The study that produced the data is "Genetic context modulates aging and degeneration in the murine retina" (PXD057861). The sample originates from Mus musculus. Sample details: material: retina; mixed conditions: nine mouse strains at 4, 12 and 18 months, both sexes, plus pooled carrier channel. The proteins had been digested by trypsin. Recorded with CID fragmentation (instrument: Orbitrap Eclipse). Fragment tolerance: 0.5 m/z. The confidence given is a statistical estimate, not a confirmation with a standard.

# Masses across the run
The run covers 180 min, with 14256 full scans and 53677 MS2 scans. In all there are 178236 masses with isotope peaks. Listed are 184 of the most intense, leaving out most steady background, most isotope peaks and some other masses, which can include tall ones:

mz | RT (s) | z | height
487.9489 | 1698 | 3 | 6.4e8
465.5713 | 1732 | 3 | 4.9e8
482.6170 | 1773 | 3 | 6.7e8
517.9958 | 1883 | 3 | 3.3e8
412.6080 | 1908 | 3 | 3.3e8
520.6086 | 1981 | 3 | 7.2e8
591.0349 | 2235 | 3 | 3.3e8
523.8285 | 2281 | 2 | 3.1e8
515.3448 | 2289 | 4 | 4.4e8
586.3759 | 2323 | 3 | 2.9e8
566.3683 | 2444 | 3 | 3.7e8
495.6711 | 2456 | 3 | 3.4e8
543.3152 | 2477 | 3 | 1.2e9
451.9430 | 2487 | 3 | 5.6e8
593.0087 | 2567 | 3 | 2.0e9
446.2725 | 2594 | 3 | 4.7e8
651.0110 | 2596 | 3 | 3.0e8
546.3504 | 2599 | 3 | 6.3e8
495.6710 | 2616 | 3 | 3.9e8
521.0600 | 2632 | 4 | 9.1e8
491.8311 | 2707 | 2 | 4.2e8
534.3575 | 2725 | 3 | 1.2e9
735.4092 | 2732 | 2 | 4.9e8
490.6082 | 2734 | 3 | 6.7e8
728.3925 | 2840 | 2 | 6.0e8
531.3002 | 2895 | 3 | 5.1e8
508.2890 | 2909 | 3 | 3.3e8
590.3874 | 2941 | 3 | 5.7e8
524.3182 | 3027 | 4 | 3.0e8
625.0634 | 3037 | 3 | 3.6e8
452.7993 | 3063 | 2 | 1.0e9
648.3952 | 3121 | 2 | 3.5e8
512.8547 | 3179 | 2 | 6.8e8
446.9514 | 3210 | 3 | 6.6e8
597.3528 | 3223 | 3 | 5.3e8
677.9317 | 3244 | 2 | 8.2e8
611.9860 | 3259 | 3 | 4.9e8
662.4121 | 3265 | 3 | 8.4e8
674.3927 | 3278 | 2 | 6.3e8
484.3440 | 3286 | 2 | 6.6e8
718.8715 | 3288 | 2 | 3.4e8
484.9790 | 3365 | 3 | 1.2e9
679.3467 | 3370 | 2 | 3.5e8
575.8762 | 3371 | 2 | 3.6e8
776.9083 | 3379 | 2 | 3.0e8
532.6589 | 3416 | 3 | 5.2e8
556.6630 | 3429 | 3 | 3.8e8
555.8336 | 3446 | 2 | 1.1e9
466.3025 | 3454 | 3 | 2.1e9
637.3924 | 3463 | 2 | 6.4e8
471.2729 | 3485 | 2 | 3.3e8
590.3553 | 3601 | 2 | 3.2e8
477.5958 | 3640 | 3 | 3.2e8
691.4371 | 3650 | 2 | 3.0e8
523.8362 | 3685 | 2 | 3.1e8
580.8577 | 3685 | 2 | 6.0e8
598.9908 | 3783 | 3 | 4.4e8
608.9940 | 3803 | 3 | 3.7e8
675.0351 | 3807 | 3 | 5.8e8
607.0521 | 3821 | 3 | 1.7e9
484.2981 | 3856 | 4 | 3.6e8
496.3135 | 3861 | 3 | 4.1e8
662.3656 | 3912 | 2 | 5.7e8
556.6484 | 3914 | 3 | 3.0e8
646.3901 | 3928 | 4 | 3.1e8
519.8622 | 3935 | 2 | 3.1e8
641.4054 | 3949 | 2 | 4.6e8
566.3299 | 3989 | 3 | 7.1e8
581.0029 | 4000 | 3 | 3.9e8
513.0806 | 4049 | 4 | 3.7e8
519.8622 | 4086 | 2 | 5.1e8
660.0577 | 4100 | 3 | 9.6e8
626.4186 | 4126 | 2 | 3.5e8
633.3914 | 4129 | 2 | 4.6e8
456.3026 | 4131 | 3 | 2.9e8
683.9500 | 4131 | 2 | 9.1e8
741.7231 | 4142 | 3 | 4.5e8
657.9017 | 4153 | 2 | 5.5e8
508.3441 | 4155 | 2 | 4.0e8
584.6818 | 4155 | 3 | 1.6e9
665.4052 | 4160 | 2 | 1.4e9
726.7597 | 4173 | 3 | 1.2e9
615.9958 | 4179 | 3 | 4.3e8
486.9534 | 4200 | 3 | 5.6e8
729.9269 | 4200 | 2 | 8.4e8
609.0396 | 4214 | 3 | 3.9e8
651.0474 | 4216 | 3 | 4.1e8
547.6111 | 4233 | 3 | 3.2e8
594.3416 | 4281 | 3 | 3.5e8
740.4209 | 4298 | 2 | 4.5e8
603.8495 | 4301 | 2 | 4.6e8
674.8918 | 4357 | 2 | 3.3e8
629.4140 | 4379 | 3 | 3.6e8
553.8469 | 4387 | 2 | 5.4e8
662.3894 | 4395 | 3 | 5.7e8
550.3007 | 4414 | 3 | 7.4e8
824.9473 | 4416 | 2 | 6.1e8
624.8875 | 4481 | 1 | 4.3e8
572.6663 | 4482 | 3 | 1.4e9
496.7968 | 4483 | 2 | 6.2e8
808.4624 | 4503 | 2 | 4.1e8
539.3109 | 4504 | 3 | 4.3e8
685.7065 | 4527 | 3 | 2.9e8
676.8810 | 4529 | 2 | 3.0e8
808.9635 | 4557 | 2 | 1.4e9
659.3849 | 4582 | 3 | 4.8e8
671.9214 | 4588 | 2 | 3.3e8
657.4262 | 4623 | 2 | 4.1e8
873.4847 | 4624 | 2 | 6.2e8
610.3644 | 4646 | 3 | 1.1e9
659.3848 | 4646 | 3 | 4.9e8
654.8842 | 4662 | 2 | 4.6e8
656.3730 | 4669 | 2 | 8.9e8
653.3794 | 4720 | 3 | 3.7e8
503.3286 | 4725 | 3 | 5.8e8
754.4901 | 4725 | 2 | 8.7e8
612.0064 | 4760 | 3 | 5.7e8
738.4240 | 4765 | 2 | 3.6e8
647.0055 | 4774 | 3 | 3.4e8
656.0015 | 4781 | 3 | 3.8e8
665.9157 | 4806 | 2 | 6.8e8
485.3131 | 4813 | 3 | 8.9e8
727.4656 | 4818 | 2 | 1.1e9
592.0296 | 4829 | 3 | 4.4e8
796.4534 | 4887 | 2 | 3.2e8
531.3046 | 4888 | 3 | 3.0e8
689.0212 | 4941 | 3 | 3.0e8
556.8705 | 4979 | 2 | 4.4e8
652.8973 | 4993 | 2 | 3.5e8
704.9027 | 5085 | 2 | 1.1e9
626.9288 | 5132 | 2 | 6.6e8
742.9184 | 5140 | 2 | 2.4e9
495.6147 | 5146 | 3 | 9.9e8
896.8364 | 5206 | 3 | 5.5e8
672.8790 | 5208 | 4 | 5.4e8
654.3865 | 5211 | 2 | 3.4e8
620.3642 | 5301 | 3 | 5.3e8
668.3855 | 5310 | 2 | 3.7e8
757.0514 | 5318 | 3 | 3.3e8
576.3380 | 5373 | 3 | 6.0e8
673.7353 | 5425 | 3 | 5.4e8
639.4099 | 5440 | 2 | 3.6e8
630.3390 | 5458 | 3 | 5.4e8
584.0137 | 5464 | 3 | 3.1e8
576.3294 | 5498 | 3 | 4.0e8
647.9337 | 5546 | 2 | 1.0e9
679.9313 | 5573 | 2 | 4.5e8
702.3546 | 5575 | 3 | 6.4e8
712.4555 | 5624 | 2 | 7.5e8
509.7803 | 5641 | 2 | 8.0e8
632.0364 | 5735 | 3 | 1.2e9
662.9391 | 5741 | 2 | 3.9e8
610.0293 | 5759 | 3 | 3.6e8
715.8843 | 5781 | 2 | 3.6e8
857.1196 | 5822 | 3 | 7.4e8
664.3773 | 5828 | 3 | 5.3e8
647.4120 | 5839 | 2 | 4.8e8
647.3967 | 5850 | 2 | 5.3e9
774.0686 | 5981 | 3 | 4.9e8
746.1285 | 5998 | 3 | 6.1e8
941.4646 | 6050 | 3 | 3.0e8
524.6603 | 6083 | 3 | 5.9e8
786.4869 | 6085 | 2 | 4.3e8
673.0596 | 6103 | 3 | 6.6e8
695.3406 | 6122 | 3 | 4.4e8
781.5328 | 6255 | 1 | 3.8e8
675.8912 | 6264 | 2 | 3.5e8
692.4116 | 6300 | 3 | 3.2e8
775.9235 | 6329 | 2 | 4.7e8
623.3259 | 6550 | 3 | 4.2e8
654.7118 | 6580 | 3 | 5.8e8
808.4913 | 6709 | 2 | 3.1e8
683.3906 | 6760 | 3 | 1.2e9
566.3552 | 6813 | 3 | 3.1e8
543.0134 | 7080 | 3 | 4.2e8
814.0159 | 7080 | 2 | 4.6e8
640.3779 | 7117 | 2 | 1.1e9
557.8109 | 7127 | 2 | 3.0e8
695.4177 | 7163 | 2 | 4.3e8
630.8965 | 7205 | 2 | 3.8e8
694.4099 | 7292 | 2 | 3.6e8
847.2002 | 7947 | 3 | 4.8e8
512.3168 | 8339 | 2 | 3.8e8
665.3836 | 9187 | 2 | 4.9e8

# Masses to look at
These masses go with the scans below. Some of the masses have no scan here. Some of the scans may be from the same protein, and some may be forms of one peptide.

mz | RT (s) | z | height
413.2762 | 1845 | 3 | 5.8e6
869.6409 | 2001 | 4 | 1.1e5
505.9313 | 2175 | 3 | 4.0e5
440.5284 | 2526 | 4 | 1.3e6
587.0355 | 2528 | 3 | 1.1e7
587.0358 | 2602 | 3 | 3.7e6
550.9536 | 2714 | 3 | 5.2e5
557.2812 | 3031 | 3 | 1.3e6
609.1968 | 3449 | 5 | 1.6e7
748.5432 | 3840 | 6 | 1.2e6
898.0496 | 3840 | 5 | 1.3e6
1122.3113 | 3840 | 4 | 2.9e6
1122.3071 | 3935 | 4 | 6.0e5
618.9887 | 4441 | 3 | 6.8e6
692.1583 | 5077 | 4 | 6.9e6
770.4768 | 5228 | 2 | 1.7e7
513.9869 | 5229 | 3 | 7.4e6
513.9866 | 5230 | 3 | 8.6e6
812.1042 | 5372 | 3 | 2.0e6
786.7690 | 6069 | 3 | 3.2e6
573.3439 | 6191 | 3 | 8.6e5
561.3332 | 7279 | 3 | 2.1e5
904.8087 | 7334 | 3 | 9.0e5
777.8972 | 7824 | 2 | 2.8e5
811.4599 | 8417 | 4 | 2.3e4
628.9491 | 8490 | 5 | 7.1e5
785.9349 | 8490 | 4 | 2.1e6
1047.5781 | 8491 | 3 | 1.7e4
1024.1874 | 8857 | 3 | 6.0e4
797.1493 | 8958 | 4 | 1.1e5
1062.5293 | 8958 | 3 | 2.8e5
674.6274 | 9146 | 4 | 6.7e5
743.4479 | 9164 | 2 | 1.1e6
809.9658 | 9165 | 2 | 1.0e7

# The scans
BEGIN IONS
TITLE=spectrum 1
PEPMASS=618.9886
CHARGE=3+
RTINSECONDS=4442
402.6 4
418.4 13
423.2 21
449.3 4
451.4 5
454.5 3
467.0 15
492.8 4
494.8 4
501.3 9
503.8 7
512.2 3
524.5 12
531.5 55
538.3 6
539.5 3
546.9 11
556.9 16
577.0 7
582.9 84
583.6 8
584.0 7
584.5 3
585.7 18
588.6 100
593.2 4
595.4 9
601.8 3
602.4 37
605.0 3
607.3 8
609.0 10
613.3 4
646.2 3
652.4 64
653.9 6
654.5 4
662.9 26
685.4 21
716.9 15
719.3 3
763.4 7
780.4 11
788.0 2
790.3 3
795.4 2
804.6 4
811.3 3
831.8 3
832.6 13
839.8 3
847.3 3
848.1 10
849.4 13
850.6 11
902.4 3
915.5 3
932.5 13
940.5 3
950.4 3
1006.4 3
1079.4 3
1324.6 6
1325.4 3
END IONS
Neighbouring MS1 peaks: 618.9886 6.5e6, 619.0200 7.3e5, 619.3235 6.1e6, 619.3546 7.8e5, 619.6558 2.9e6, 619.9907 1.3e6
What each peak is: none made
Sequences that fit: no reliable match

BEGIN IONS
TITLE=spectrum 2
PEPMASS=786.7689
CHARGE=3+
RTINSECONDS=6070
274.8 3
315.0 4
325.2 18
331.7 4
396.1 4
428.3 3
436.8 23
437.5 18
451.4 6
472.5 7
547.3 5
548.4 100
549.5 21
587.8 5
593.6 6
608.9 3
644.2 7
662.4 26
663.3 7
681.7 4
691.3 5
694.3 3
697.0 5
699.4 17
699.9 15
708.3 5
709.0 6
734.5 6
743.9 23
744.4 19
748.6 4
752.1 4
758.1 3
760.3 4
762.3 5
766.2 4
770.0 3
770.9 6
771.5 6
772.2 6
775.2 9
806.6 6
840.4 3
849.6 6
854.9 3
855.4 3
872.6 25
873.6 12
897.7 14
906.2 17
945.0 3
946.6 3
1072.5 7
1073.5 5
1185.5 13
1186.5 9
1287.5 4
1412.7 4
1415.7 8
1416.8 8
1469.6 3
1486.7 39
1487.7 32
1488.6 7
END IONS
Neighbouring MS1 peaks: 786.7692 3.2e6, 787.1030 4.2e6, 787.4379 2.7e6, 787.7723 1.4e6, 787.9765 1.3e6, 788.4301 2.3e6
What each peak is:
* 274.8 = y2++
* 436.8 = y6++
* 451.4 = y1
* 472.5 = y7++
* 548.4 = y2
* 549.5 = y2 iso1
* 608.9 = y10++
* 699.4 = b12-H2O++
* 708.3 = b12++
* 743.9 = b13++
* 744.4 = b5
* 872.6 = y6
* 873.6 = y6 iso1
* 906.2 = b17++
* 1415.7 = b12
* 1416.8 = b12 iso1
* 1486.7 = b13
* 1487.7 = b13 iso1
Sequences that fit:
* (tmtpro)-EGPVGIP(ox)GDSGEAGPIGPK(tmtpro): 0.35
* (tmtpro)-EGP(ox)VGIPGDSGEAGPIGPK(tmtpro): 0.05

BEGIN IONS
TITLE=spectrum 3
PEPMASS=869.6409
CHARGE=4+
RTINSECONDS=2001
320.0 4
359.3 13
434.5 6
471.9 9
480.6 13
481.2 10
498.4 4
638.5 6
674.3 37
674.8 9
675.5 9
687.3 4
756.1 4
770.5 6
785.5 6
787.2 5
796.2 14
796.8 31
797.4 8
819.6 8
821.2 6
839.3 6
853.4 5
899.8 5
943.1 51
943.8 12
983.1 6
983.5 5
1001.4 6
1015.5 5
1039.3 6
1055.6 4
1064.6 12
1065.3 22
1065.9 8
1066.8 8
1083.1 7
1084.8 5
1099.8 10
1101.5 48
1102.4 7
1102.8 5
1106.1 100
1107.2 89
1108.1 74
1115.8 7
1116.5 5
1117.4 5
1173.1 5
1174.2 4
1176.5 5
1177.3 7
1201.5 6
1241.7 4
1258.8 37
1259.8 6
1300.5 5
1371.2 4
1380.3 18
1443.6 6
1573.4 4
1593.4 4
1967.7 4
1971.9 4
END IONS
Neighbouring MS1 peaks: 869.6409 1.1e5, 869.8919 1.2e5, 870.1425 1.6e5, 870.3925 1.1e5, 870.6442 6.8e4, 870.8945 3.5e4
What each peak is:
* 359.3 = y5++
* 471.9 = y7-H2O++
* 480.6 = y7++
* 498.4 = b3++
* 674.3 = y12++
* 796.8 = y14++
* 821.2 = b8++
* 943.1 = b10++
* 983.1 = y17++
* 1065.3 = b12++
* 1101.5 = b23+++
* 1176.5 = y20++
* 1258.8 = b17++
* 1371.2 = b19-H2O++
* 1380.3 = b19++
* 1573.4 = b22++
Sequences that fit:
* (tmtpro)-EK(tmtpro)EEEEEEEDEDASGGDQDQEERR: 0.99

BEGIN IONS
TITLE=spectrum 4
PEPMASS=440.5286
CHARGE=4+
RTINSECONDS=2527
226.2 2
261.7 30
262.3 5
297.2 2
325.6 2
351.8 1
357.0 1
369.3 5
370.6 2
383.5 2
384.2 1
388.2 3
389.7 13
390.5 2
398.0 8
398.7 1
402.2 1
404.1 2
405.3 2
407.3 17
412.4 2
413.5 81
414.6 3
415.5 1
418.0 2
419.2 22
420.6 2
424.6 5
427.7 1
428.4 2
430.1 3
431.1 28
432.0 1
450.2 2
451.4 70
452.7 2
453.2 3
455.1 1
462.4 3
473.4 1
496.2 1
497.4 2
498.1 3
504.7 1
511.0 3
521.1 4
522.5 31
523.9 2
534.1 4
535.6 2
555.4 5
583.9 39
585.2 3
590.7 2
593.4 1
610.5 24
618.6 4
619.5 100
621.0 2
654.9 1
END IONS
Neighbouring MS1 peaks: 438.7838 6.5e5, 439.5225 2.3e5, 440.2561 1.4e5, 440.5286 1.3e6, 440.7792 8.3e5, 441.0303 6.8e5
What each peak is:
* 261.7 = y2++
* 419.2 = y6++ or b2++
* 451.4 = y1
* 522.5 = y2
* 555.4 = b5++
* 583.9 = b6++
* 610.5 = b7-H2O++
* 619.5 = b7++
Sequences that fit:
* (tmtpro)-K(tmtpro)VSADGAAK(tmtpro): 0.99

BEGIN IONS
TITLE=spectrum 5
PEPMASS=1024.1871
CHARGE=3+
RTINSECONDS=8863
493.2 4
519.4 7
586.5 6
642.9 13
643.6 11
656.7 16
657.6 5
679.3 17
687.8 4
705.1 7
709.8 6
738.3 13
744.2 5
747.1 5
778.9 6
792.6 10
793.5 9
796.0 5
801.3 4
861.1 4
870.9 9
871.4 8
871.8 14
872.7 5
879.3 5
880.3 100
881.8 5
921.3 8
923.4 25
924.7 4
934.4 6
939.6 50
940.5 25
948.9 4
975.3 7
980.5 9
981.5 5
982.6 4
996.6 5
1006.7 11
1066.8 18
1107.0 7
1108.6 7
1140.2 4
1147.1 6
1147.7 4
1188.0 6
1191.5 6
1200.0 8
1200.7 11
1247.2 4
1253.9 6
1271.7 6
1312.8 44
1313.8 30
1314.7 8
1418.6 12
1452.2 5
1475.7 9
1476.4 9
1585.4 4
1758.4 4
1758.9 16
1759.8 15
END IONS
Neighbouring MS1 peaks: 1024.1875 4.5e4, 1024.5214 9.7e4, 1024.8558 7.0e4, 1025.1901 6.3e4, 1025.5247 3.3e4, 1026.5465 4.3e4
What each peak is:
* 519.4 = y4
* 679.3 = y5
* 709.8 = y12++
* 738.3 = y13++
* 792.6 = b4
* 870.9 = y15-H2O++
* 880.3 = y15++
* 939.6 = b5
* 940.5 = b5 iso1
* 1066.8 = y18++
* 1140.2 = y19++
* 1147.1 = b17++
* 1253.9 = y21++
* 1312.8 = b8
* 1313.8 = b8 iso1
* 1418.6 = y12
* 1475.7 = y13
* 1758.9 = y15
* 1759.8 = y15 iso1
Sequences that fit:
* (tmtpro)-LFQVFPYIPWGPDVNNTVC(cam)TNER: 0.90

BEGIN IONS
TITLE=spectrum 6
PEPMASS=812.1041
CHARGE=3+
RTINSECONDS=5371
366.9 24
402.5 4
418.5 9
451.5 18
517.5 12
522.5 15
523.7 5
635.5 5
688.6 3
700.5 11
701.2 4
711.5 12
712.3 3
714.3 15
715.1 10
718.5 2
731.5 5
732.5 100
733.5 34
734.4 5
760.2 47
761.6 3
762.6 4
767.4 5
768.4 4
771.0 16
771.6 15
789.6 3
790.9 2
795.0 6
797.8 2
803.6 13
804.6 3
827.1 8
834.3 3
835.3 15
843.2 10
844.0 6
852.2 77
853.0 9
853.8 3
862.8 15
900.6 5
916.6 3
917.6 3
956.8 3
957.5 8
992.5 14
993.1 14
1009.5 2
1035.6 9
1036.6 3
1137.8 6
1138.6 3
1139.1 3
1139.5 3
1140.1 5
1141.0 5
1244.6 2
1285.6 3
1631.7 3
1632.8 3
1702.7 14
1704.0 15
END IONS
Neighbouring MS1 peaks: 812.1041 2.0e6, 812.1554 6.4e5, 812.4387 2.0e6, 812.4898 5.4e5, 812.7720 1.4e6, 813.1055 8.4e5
What each peak is: none made
Sequences that fit: no confident match

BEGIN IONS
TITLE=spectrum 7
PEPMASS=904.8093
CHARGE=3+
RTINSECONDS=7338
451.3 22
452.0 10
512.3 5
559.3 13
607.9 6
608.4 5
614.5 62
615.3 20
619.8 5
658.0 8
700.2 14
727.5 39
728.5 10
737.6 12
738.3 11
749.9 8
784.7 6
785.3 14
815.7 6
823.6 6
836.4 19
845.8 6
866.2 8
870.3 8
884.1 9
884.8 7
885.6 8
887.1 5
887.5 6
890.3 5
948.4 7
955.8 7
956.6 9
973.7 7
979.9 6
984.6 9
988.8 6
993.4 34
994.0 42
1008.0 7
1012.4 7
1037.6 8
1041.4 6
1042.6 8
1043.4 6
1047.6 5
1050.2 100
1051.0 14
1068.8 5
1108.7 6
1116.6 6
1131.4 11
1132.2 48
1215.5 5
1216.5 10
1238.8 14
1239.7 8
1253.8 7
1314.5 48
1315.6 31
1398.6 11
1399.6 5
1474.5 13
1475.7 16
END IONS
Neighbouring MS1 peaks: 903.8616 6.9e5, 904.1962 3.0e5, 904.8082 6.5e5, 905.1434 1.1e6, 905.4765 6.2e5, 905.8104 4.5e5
What each peak is:
* 451.3 = y1
* 608.4 = b9++
* 614.5 = y2
* 615.3 = y2 iso1
* 658.0 = b10++
* 700.2 = y9++
* 727.5 = y3
* 728.5 = y3 iso1
* 823.6 = y4-NH3
* 885.6 = b6
* 955.8 = y5
* 956.6 = b7
* 984.6 = b16-H2O++ or y15-H2O++
* 993.4 = b16++ or y15++
* 1042.6 = y6
* 1050.2 = b17++
* 1116.6 = b8
* 1131.4 = b18++
* 1215.5 = b9
* 1238.8 = y8
* 1239.7 = y8 iso1
* 1314.5 = b10
* 1315.6 = b10 iso1
* 1398.6 = y9
* 1399.6 = y9 iso1
* 1474.5 = b11
Sequences that fit:
* (tmtpro)-MFGSGTAC(cam)VVC(cam)PVSDILYK(tmtpro): 0.99

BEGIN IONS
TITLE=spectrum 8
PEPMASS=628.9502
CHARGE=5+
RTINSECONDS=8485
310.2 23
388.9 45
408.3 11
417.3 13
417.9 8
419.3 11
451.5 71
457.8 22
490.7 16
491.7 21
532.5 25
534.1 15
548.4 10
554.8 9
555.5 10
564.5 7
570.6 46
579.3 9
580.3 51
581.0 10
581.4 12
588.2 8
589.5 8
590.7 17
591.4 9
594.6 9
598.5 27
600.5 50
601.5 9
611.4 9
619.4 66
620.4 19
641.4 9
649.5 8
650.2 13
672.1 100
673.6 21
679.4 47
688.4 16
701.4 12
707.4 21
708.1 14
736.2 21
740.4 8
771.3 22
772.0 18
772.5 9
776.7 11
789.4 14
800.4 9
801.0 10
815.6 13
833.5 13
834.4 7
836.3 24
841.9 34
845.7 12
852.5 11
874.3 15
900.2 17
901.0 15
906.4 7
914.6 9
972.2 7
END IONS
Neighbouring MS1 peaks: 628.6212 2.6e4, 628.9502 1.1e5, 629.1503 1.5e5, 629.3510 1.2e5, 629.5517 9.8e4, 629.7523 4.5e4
What each peak is:
* 388.9 = y4++
* 419.3 = b1
* 451.5 = y1
* 532.5 = b2
* 580.3 = y2
* 591.4 = a3
* 619.4 = b3
* 620.4 = b3 iso1
* 672.1 = y9++
* 679.4 = y3
* 736.2 = b11++
* 776.7 = y4
* 800.4 = b12++
* 815.6 = b5
* 833.5 = y5
* 834.4 = y5 iso1
* 836.3 = y12++
* 900.2 = b14++
* 914.6 = b6
Sequences that fit:
* (tmtpro)-NLSPVVSNELLEQAFSQFGPVEK(tmtpro): 0.99

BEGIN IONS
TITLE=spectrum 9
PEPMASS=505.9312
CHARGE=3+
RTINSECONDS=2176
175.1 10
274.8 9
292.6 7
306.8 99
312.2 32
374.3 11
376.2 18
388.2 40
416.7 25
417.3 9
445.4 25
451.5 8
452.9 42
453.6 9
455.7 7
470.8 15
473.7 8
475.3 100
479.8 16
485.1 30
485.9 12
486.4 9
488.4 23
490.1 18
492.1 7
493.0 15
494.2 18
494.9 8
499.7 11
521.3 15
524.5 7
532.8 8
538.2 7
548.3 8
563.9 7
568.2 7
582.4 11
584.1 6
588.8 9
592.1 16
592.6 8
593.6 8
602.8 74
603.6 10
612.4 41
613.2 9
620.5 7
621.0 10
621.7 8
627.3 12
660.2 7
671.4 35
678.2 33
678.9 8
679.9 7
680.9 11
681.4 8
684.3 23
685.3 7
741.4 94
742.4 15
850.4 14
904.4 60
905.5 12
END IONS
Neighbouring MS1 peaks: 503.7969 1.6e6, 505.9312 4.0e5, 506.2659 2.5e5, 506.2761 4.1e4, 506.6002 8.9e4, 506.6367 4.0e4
What each peak is:
* 175.1 = y1
* 306.8 = b3++
* 312.2 = y2
* 376.2 = b1
* 388.2 = b4++
* 416.7 = b5++
* 445.4 = b6++
* 452.9 = y7++
* 475.3 = b2
* 521.3 = y8++
* 602.8 = b8++
* 612.4 = b3
* 613.2 = b3 iso1
* 627.3 = y4
* 671.4 = b9++
* 684.3 = y5
* 685.3 = y5 iso1
* 741.4 = y6
* 742.4 = y6 iso1
* 904.4 = y7
* 905.5 = y7 iso1
Sequences that fit:
* (tmtpro)-AVHYGGWEHR: 0.99

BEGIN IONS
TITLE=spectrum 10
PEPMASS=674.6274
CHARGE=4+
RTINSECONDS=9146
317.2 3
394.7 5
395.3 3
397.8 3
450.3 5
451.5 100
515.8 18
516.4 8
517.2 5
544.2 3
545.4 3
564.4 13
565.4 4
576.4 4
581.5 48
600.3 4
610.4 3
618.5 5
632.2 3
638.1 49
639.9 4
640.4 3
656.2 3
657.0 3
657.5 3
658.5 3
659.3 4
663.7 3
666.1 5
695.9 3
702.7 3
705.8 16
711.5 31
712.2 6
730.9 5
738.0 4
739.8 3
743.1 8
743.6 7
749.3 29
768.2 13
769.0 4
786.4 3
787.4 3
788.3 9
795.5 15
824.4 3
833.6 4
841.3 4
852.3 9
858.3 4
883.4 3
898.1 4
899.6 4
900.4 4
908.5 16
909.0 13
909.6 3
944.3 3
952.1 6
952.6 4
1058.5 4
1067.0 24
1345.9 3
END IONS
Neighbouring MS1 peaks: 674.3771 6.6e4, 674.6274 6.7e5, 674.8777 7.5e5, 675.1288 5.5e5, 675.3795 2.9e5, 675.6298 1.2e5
What each peak is:
* 451.5 = y1
* 515.8 = b7++
* 564.4 = y2
* 565.4 = y2 iso1
* 576.4 = b3
* 581.5 = b8++
* 638.1 = b9++
* 711.5 = y10++
* 768.2 = y11++
* 788.3 = b5
* 833.6 = y12++
* 852.3 = b13++
* 898.1 = y13++
* 908.5 = b14++
* 952.1 = b15++
* 1067.0 = b17++
* 1345.9 = b10
Sequences that fit:
* (tmtpro)-GVDVIIEMLANENLSNDLK(tmtpro): 0.99

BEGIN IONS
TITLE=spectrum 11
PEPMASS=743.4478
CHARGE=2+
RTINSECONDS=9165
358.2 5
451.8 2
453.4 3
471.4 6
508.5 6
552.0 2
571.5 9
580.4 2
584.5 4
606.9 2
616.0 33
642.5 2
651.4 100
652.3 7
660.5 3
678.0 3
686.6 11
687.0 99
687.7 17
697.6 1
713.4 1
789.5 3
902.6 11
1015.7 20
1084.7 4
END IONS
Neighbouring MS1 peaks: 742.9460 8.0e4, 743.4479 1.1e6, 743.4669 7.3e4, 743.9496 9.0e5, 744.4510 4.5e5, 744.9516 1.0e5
What each peak is: none made
Sequences that fit: unidentified

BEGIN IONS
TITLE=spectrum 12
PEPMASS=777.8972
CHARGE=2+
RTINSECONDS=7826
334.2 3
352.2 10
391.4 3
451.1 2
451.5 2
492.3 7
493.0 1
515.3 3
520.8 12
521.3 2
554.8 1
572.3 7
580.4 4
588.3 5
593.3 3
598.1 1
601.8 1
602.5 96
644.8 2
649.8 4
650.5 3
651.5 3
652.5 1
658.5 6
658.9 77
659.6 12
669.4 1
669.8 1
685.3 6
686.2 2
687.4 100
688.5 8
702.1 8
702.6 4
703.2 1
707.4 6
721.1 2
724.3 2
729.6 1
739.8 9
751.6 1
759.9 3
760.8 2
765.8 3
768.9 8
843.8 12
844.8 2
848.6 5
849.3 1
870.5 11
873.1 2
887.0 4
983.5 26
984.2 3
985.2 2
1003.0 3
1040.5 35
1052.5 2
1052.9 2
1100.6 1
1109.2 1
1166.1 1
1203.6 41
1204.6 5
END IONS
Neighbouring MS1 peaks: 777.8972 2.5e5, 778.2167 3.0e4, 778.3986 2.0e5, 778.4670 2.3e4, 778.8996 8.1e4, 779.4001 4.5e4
What each peak is:
* 334.2 = y3-H2O
* 352.2 = y3
* 515.3 = y4
* 572.3 = y5
* 685.3 = y6
* 686.2 = y6 iso1
* 707.4 = b3
* 768.9 = parent-H2O++
* 848.6 = y7
* 870.5 = b4
* 983.5 = b5
* 1040.5 = b6
* 1203.6 = b7
* 1204.6 = b7 iso1
Sequences that fit:
* (tmtpro)-C(cam)LEYLGYLGY: 0.99

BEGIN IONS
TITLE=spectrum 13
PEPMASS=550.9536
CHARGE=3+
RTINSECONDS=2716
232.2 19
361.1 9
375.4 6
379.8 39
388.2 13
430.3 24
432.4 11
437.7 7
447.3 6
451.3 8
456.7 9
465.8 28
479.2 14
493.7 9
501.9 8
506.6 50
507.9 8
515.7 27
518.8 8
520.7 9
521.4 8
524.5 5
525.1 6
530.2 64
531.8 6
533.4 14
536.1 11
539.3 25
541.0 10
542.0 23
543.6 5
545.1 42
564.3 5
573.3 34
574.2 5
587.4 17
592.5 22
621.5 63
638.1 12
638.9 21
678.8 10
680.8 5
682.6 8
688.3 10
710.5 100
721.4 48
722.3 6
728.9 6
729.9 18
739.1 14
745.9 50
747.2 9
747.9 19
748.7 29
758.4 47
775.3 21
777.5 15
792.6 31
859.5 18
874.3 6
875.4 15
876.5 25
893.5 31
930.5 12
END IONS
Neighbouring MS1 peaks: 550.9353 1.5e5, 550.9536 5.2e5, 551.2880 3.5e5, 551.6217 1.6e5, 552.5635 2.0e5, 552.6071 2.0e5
What each peak is:
* 375.4 = y3
* 379.8 = y6++
* 430.3 = y7++
* 447.3 = b6++
* 451.3 = a2
* 465.8 = y8++
* 479.2 = b2
* 506.6 = y4
* 515.7 = b7++
* 521.4 = y9-H2O++
* 530.2 = y9++
* 545.1 = parent-H2O+++
* 573.3 = b8++
* 592.5 = b3
* 621.5 = y5
* 638.9 = b9++
* 688.3 = b10++
* 721.4 = b4
* 722.3 = b4 iso1
* 729.9 = b11-H2O++
* 739.1 = b11++
* 758.4 = y6
* 792.6 = b5
* 859.5 = y7
* 893.5 = b6
* 930.5 = y8
Sequences that fit:
* (tmtpro)-SSLEATHDMVTR: 0.99

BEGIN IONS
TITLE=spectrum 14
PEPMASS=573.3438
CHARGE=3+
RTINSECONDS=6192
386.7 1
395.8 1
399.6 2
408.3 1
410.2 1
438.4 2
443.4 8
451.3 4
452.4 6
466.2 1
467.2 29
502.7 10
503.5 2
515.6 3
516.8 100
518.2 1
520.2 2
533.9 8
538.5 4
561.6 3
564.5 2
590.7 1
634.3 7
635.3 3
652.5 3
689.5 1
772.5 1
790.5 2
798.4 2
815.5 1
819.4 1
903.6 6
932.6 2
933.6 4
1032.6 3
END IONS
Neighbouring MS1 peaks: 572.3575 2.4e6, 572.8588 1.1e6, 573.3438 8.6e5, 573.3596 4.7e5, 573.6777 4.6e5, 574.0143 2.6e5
What each peak is:
* 443.4 = b5-H2O++
* 451.3 = y1
* 452.4 = b5++
* 515.6 = y6++
* 533.9 = b6++
* 538.5 = y2
* 652.5 = y3
* 790.5 = b4
* 815.5 = y4
* 903.6 = b5
Sequences that fit:
* (tmtpro)-WVVTLYNSK(tmtpro): 0.99

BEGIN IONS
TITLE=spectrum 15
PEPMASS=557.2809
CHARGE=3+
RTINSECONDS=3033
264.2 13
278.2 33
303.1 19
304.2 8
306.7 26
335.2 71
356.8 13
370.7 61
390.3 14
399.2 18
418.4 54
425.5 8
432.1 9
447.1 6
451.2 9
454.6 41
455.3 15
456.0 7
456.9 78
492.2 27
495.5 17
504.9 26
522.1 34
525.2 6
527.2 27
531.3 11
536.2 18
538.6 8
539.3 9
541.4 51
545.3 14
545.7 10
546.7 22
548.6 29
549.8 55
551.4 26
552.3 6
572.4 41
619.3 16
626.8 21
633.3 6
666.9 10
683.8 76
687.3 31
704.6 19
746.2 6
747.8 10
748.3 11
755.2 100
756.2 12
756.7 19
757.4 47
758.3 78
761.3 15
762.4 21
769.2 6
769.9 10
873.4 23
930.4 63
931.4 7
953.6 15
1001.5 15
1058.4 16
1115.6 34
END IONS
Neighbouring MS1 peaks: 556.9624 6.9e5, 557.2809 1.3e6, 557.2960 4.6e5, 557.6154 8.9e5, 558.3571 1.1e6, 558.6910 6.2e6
What each peak is:
* 278.2 = b2++
* 306.7 = b3++
* 335.2 = b4++
* 370.7 = b5++ or y6-H2O++
* 390.3 = a1 or b6-H2O++
* 399.2 = b6++
* 418.4 = b1 or y12+++
* 456.9 = b7++
* 492.2 = b8++ or y9-H2O++
* 549.8 = b9++
* 551.4 = parent-H2O+++
* 572.4 = y4
* 626.8 = y12++
* 666.9 = b11++
* 687.3 = y5
* 748.3 = b12++
* 758.3 = y6
* 873.4 = y7
* 930.4 = y8
* 931.4 = y8 iso1
* 1001.5 = y9
* 1058.4 = y10
* 1115.6 = y11
Sequences that fit:
* (tmtpro)-LHGGAGDADFSYR: 0.99

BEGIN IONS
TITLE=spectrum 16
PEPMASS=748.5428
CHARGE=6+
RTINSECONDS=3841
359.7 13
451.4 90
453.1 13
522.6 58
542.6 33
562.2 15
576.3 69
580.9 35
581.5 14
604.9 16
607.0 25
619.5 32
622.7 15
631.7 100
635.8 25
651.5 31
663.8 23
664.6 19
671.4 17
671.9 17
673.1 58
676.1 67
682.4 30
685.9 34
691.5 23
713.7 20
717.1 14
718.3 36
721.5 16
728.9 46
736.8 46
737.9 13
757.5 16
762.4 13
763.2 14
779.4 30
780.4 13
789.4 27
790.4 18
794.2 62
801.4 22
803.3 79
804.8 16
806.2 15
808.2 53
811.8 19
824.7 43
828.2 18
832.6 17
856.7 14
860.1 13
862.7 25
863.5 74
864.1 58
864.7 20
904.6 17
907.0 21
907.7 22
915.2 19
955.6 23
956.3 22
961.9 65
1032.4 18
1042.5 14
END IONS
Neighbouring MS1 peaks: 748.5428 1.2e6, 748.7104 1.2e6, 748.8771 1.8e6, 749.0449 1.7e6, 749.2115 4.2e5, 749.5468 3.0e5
What each peak is:
* 451.4 = y1
* 522.6 = y2
* 542.6 = y4++
* 607.0 = y5++
* 619.5 = b3
* 651.5 = y3
* 789.4 = b5
* 824.7 = y17+++
* 904.6 = b6
* 961.9 = y21+++
Sequences that fit:
* (tmtpro)-QADVADQQTTELPAENGETENQSPASEEEK(tmtpro)EAK(tmtpro): 0.99

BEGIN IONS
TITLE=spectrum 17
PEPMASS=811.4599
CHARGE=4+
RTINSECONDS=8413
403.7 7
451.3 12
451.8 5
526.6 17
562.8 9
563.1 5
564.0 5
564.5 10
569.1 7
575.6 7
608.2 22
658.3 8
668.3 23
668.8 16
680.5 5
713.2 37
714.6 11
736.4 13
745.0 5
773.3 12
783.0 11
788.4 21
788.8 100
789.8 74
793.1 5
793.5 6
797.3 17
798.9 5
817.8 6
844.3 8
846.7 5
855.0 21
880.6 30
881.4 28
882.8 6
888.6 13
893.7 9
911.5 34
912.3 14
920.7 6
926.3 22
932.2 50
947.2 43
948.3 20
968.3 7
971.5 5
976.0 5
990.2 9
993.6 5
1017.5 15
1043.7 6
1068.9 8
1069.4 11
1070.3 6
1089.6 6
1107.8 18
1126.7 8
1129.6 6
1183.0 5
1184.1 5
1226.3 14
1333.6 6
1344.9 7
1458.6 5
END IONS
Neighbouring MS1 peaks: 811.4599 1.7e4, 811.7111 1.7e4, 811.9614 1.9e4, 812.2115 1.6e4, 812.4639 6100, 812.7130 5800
Compared with scan 10, this peptide measures about 547.33 Da heavier. Recurring here: scan 10's y1 and y2. Moved by the same mass, divided by the ion's charge: scan 10's b8++ to 855.0 (b10++ here), b9++ to 911.5 (b11++ here).
What each peak is:
* 451.3 = y1
* 562.8 = b5++
* 564.5 = y2
* 668.3 = b7++
* 793.5 = y4
* 855.0 = b10++
* 880.6 = y5
* 911.5 = b11++
* 947.2 = b12++
* 993.6 = y6
* 1068.9 = b14++
* 1089.6 = y7-H2O
* 1107.8 = y7
Sequences that fit:
* (tmtpro)-DK(tmtpro)GVDVIIEMLANENLSNDLK(tmtpro): 0.99

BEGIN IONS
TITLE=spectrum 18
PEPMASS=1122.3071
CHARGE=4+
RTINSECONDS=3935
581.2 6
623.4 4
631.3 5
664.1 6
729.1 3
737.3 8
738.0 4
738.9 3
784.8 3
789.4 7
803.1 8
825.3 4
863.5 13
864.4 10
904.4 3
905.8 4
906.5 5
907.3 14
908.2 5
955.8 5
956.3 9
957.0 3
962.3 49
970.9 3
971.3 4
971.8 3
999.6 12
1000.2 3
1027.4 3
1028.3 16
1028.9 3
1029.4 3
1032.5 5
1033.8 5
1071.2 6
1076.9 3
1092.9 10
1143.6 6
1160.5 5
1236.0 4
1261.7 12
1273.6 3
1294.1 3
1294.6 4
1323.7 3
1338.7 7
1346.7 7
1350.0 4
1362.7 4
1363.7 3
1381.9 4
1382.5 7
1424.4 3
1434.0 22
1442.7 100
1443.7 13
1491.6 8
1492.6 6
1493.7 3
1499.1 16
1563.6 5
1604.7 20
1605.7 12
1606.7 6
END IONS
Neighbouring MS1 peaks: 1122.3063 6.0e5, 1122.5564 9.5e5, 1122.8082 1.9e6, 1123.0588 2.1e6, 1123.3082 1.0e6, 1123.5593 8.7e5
What each peak is:
* 789.4 = b5
* 863.5 = y10++
* 904.4 = b6
* 907.3 = y11++
* 999.6 = b16-H2O++ or y22+++
* 1028.3 = y13++ or b17-H2O++
* 1032.5 = b7
* 1092.9 = y14++ or b18-H2O++
* 1160.5 = b8
* 1261.7 = b9
* 1273.6 = b21++
* 1323.7 = y6-H2O
* 1362.7 = b10
* 1363.7 = b10 iso1
* 1491.6 = b11
* 1492.6 = b11 iso1
* 1604.7 = b12
* 1605.7 = b12 iso1
Sequences that fit:
* (tmtpro)-QADVADQQTTELPAENGETENQSPASEEEK(tmtpro)EAK(tmtpro): 0.99

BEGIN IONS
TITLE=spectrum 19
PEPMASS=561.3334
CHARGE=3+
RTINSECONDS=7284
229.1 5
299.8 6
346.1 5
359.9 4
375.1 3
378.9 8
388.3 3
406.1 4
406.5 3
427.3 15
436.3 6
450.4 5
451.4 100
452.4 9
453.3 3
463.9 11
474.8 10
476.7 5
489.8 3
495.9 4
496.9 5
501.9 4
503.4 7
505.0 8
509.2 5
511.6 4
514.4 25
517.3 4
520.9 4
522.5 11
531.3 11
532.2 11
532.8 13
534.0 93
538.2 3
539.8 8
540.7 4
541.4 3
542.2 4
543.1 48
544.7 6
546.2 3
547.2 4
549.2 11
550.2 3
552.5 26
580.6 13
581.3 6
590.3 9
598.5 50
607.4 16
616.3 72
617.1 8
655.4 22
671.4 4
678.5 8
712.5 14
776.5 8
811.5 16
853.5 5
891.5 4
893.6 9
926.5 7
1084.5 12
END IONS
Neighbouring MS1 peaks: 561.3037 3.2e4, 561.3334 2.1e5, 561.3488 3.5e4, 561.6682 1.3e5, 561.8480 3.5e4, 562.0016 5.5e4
What each peak is:
* 378.9 = y4++
* 427.3 = y5-H2O++
* 436.3 = y5++
* 451.4 = y1
* 452.4 = y1 iso1
* 463.9 = b5++
* 514.4 = b6++
* 534.0 = b7-H2O++
* 543.1 = b7++
* 598.5 = y2
* 607.4 = b8-H2O++
* 616.3 = b8++
* 655.4 = y3
* 712.5 = b3
* 811.5 = b4
* 926.5 = b5
* 1084.5 = b7
Sequences that fit:
* (tmtpro)-LFFVDTGFK(tmtpro): 0.99

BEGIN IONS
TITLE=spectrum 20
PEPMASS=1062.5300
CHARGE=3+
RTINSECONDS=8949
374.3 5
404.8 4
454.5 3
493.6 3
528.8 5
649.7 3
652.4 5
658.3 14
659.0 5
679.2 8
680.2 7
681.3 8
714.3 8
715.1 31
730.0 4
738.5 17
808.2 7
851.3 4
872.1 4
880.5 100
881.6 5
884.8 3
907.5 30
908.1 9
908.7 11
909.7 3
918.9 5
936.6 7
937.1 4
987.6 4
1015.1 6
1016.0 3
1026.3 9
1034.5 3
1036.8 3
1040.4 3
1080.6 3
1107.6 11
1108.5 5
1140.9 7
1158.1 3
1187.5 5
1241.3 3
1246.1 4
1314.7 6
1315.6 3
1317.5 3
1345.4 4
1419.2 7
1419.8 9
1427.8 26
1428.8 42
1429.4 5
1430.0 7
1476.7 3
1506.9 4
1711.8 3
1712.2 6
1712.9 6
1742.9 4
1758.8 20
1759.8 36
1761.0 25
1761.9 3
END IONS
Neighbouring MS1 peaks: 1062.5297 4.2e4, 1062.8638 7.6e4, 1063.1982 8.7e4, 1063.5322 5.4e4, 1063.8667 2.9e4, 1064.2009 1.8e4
Against scan 5, the neutral mass is about 115.03 Da heavier. Recurring here: scan 5's y5, y13++ and y15. Shifted by that mass: scan 5's b4 to 907.5 (b5 here), b8 to 1427.8 (b9 here).
What each peak is:
* 652.4 = a3
* 658.3 = b8++
* 679.2 = y5
* 738.5 = y13++
* 808.2 = b4
* 907.5 = b5
* 936.6 = y16++
* 1107.6 = y9
* 1108.5 = y9 iso1
* 1314.7 = b8
* 1315.6 = b8 iso1
* 1427.8 = b9
* 1758.8 = y15
Sequences that fit:
* (tmtpro)-DLFQVFPYIPWGPDVNNTVC(cam)TNER: 0.90

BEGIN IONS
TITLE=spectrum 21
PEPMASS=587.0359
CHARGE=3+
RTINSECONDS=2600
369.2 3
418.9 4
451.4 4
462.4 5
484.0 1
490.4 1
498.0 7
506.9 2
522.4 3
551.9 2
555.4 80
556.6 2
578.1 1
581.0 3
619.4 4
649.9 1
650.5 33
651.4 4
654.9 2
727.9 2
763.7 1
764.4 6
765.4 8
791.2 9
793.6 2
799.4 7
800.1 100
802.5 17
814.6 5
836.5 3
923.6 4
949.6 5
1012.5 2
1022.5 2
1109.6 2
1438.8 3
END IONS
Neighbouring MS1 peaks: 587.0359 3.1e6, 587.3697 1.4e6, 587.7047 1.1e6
Same neutral mass as scan 4, in a different charge state. Shared peaks include that scan's b5++, b7++, y1 and y2.
What each peak is:
* 369.2 = b1++
* 451.4 = y1
* 498.0 = b4++
* 522.4 = y2
* 555.4 = b5++
* 619.4 = b7++
* 650.5 = y4
* 651.4 = y4 iso1
* 654.9 = b8++
* 765.4 = y5
* 923.6 = y7
* 1109.6 = b5
Sequences that fit:
* (tmtpro)-K(tmtpro)VSADGAAK(tmtpro): 0.99

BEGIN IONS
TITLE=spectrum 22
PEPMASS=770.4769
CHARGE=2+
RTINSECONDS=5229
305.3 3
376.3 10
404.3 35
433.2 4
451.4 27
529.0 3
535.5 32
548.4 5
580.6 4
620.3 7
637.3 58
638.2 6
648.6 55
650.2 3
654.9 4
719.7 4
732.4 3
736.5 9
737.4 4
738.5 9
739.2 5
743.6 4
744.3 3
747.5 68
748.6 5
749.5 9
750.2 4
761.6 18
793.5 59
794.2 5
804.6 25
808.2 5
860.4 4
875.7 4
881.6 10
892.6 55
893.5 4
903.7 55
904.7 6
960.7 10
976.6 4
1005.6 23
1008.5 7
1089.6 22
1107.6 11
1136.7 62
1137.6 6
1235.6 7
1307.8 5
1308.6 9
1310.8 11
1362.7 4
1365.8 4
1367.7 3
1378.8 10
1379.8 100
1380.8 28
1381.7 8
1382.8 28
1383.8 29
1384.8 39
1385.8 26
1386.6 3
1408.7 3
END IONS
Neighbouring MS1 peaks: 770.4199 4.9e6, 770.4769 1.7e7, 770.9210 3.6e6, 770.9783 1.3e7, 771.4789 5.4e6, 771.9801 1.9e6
What each peak is:
* 376.3 = a1
* 404.3 = b1
* 451.4 = y1
* 535.5 = b2
* 637.3 = y3
* 638.2 = y3 iso1
* 648.6 = b3
* 736.5 = y4
* 737.4 = y4 iso1
* 747.5 = b4
* 748.6 = b4 iso1
* 761.6 = parent-H2O++
* 793.5 = y5
* 804.6 = b5
* 892.6 = y6
* 893.5 = y6 iso1
* 903.7 = b6
* 904.7 = b6 iso1
* 960.7 = b7
* 1005.6 = y7
* 1089.6 = b8
* 1136.7 = y8
* 1137.6 = y8 iso1
Sequences that fit:
* (tmtpro)-VMIVGVGEK(tmtpro): 0.99

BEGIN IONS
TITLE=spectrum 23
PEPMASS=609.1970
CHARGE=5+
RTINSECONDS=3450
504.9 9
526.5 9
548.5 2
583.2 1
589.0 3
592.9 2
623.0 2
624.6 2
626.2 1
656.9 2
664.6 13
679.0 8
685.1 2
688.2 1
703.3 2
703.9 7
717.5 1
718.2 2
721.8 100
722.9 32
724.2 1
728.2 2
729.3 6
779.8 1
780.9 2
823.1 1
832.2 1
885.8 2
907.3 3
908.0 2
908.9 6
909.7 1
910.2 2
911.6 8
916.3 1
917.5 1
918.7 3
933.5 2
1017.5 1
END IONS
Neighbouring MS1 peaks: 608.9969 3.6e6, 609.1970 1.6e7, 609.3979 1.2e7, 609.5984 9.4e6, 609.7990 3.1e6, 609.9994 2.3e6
What each peak is:
* 504.9 = b4++
* 526.5 = y4++
* 589.0 = b6++
* 664.6 = b11+++ or b8-NH3++
* 679.0 = y11+++
Sequences that fit:
* (tmtpro)-LSAK(tmtpro)PAPAK(tmtpro)VDAK(tmtpro)PK(tmtpro): 0.98

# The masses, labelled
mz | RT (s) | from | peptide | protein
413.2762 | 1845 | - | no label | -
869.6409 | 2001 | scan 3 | (tmtpro)-EK(tmtpro)EEEEEEEDEDASGGDQDQEERR | Rad21
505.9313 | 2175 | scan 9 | (tmtpro)-AVHYGGWEHR | Ganab
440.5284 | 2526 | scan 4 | (tmtpro)-K(tmtpro)VSADGAAK(tmtpro) | Hmgn1
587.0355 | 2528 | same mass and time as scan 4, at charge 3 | (tmtpro)-K(tmtpro)VSADGAAK(tmtpro) | Hmgn1
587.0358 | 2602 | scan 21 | (tmtpro)-K(tmtpro)VSADGAAK(tmtpro) | Hmgn1
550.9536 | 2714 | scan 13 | (tmtpro)-SSLEATHDMVTR | Macf1
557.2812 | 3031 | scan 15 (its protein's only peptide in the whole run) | (tmtpro)-LHGGAGDADFSYR | Clcc1 (rests on one peptide)
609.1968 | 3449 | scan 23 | (tmtpro)-LSAK(tmtpro)PAPAK(tmtpro)VDAK(tmtpro)PK(tmtpro) | Hmgn1
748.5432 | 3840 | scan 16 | (tmtpro)-QADVADQQTTELPAENGETENQSPASEEEK(tmtpro)EAK(tmtpro) | Hmgn1
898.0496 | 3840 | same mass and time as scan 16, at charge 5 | (tmtpro)-QADVADQQTTELPAENGETENQSPASEEEK(tmtpro)EAK(tmtpro) | Hmgn1
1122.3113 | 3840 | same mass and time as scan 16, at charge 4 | (tmtpro)-QADVADQQTTELPAENGETENQSPASEEEK(tmtpro)EAK(tmtpro) | Hmgn1
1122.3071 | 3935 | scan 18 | (tmtpro)-QADVADQQTTELPAENGETENQSPASEEEK(tmtpro)EAK(tmtpro) | Hmgn1
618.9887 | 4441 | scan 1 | no label | -
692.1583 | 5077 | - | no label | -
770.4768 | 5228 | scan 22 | (tmtpro)-VMIVGVGEK(tmtpro) | Atp5f1c
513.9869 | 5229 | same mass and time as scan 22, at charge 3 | (tmtpro)-VMIVGVGEK(tmtpro) | Atp5f1c
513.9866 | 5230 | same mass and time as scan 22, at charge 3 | (tmtpro)-VMIVGVGEK(tmtpro) | Atp5f1c
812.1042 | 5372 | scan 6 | no label | -
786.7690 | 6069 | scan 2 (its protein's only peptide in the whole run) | (tmtpro)-EGPVGIP(ox)GDSGEAGPIGPK(tmtpro) (only a guess) | Col6a1, if the peptide is right (rests on one peptide)
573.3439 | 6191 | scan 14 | (tmtpro)-WVVTLYNSK(tmtpro) | Dhrs1
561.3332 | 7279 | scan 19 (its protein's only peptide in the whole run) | (tmtpro)-LFFVDTGFK(tmtpro) | Nop53 (rests on one peptide)
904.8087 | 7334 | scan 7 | (tmtpro)-MFGSGTAC(cam)VVC(cam)PVSDILYK(tmtpro) | Bcat1
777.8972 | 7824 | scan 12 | (tmtpro)-C(cam)LEYLGYLGY | Rhot1
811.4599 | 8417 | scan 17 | (tmtpro)-DK(tmtpro)GVDVIIEMLANENLSNDLK(tmtpro) | Cryz
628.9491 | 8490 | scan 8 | (tmtpro)-NLSPVVSNELLEQAFSQFGPVEK(tmtpro) | Pspc1
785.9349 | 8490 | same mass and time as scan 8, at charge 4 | (tmtpro)-NLSPVVSNELLEQAFSQFGPVEK(tmtpro) | Pspc1
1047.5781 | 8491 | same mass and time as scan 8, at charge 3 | (tmtpro)-NLSPVVSNELLEQAFSQFGPVEK(tmtpro) | Pspc1
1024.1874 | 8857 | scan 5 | (tmtpro)-LFQVFPYIPWGPDVNNTVC(cam)TNER | Rhot1
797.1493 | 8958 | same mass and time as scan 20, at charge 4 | (tmtpro)-DLFQVFPYIPWGPDVNNTVC(cam)TNER | Rhot1
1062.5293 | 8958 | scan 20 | (tmtpro)-DLFQVFPYIPWGPDVNNTVC(cam)TNER | Rhot1
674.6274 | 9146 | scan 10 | (tmtpro)-GVDVIIEMLANENLSNDLK(tmtpro) | Cryz
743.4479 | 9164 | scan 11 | no label | -
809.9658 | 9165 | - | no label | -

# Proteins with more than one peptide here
- Scans 4, 16, 18, 21 and 23: 3 peptides of Non-histone chromosomal protein HMG-14 (Hmgn1, P18608). These scans cover residues 5-13, 23-37 and 62-94 of its 96 residues.
- Scans 5, 12 and 20: 3 peptides of Mitochondrial Rho GTPase 1 (Rhot1, Q8BG51). These scans cover residues 344-367 and 390-399 of its 631 residues.
- Scans 10 and 17: 2 peptides of Quinone oxidoreductase (Cryz, P47199). These scans cover residues 217-237 of its 331 residues.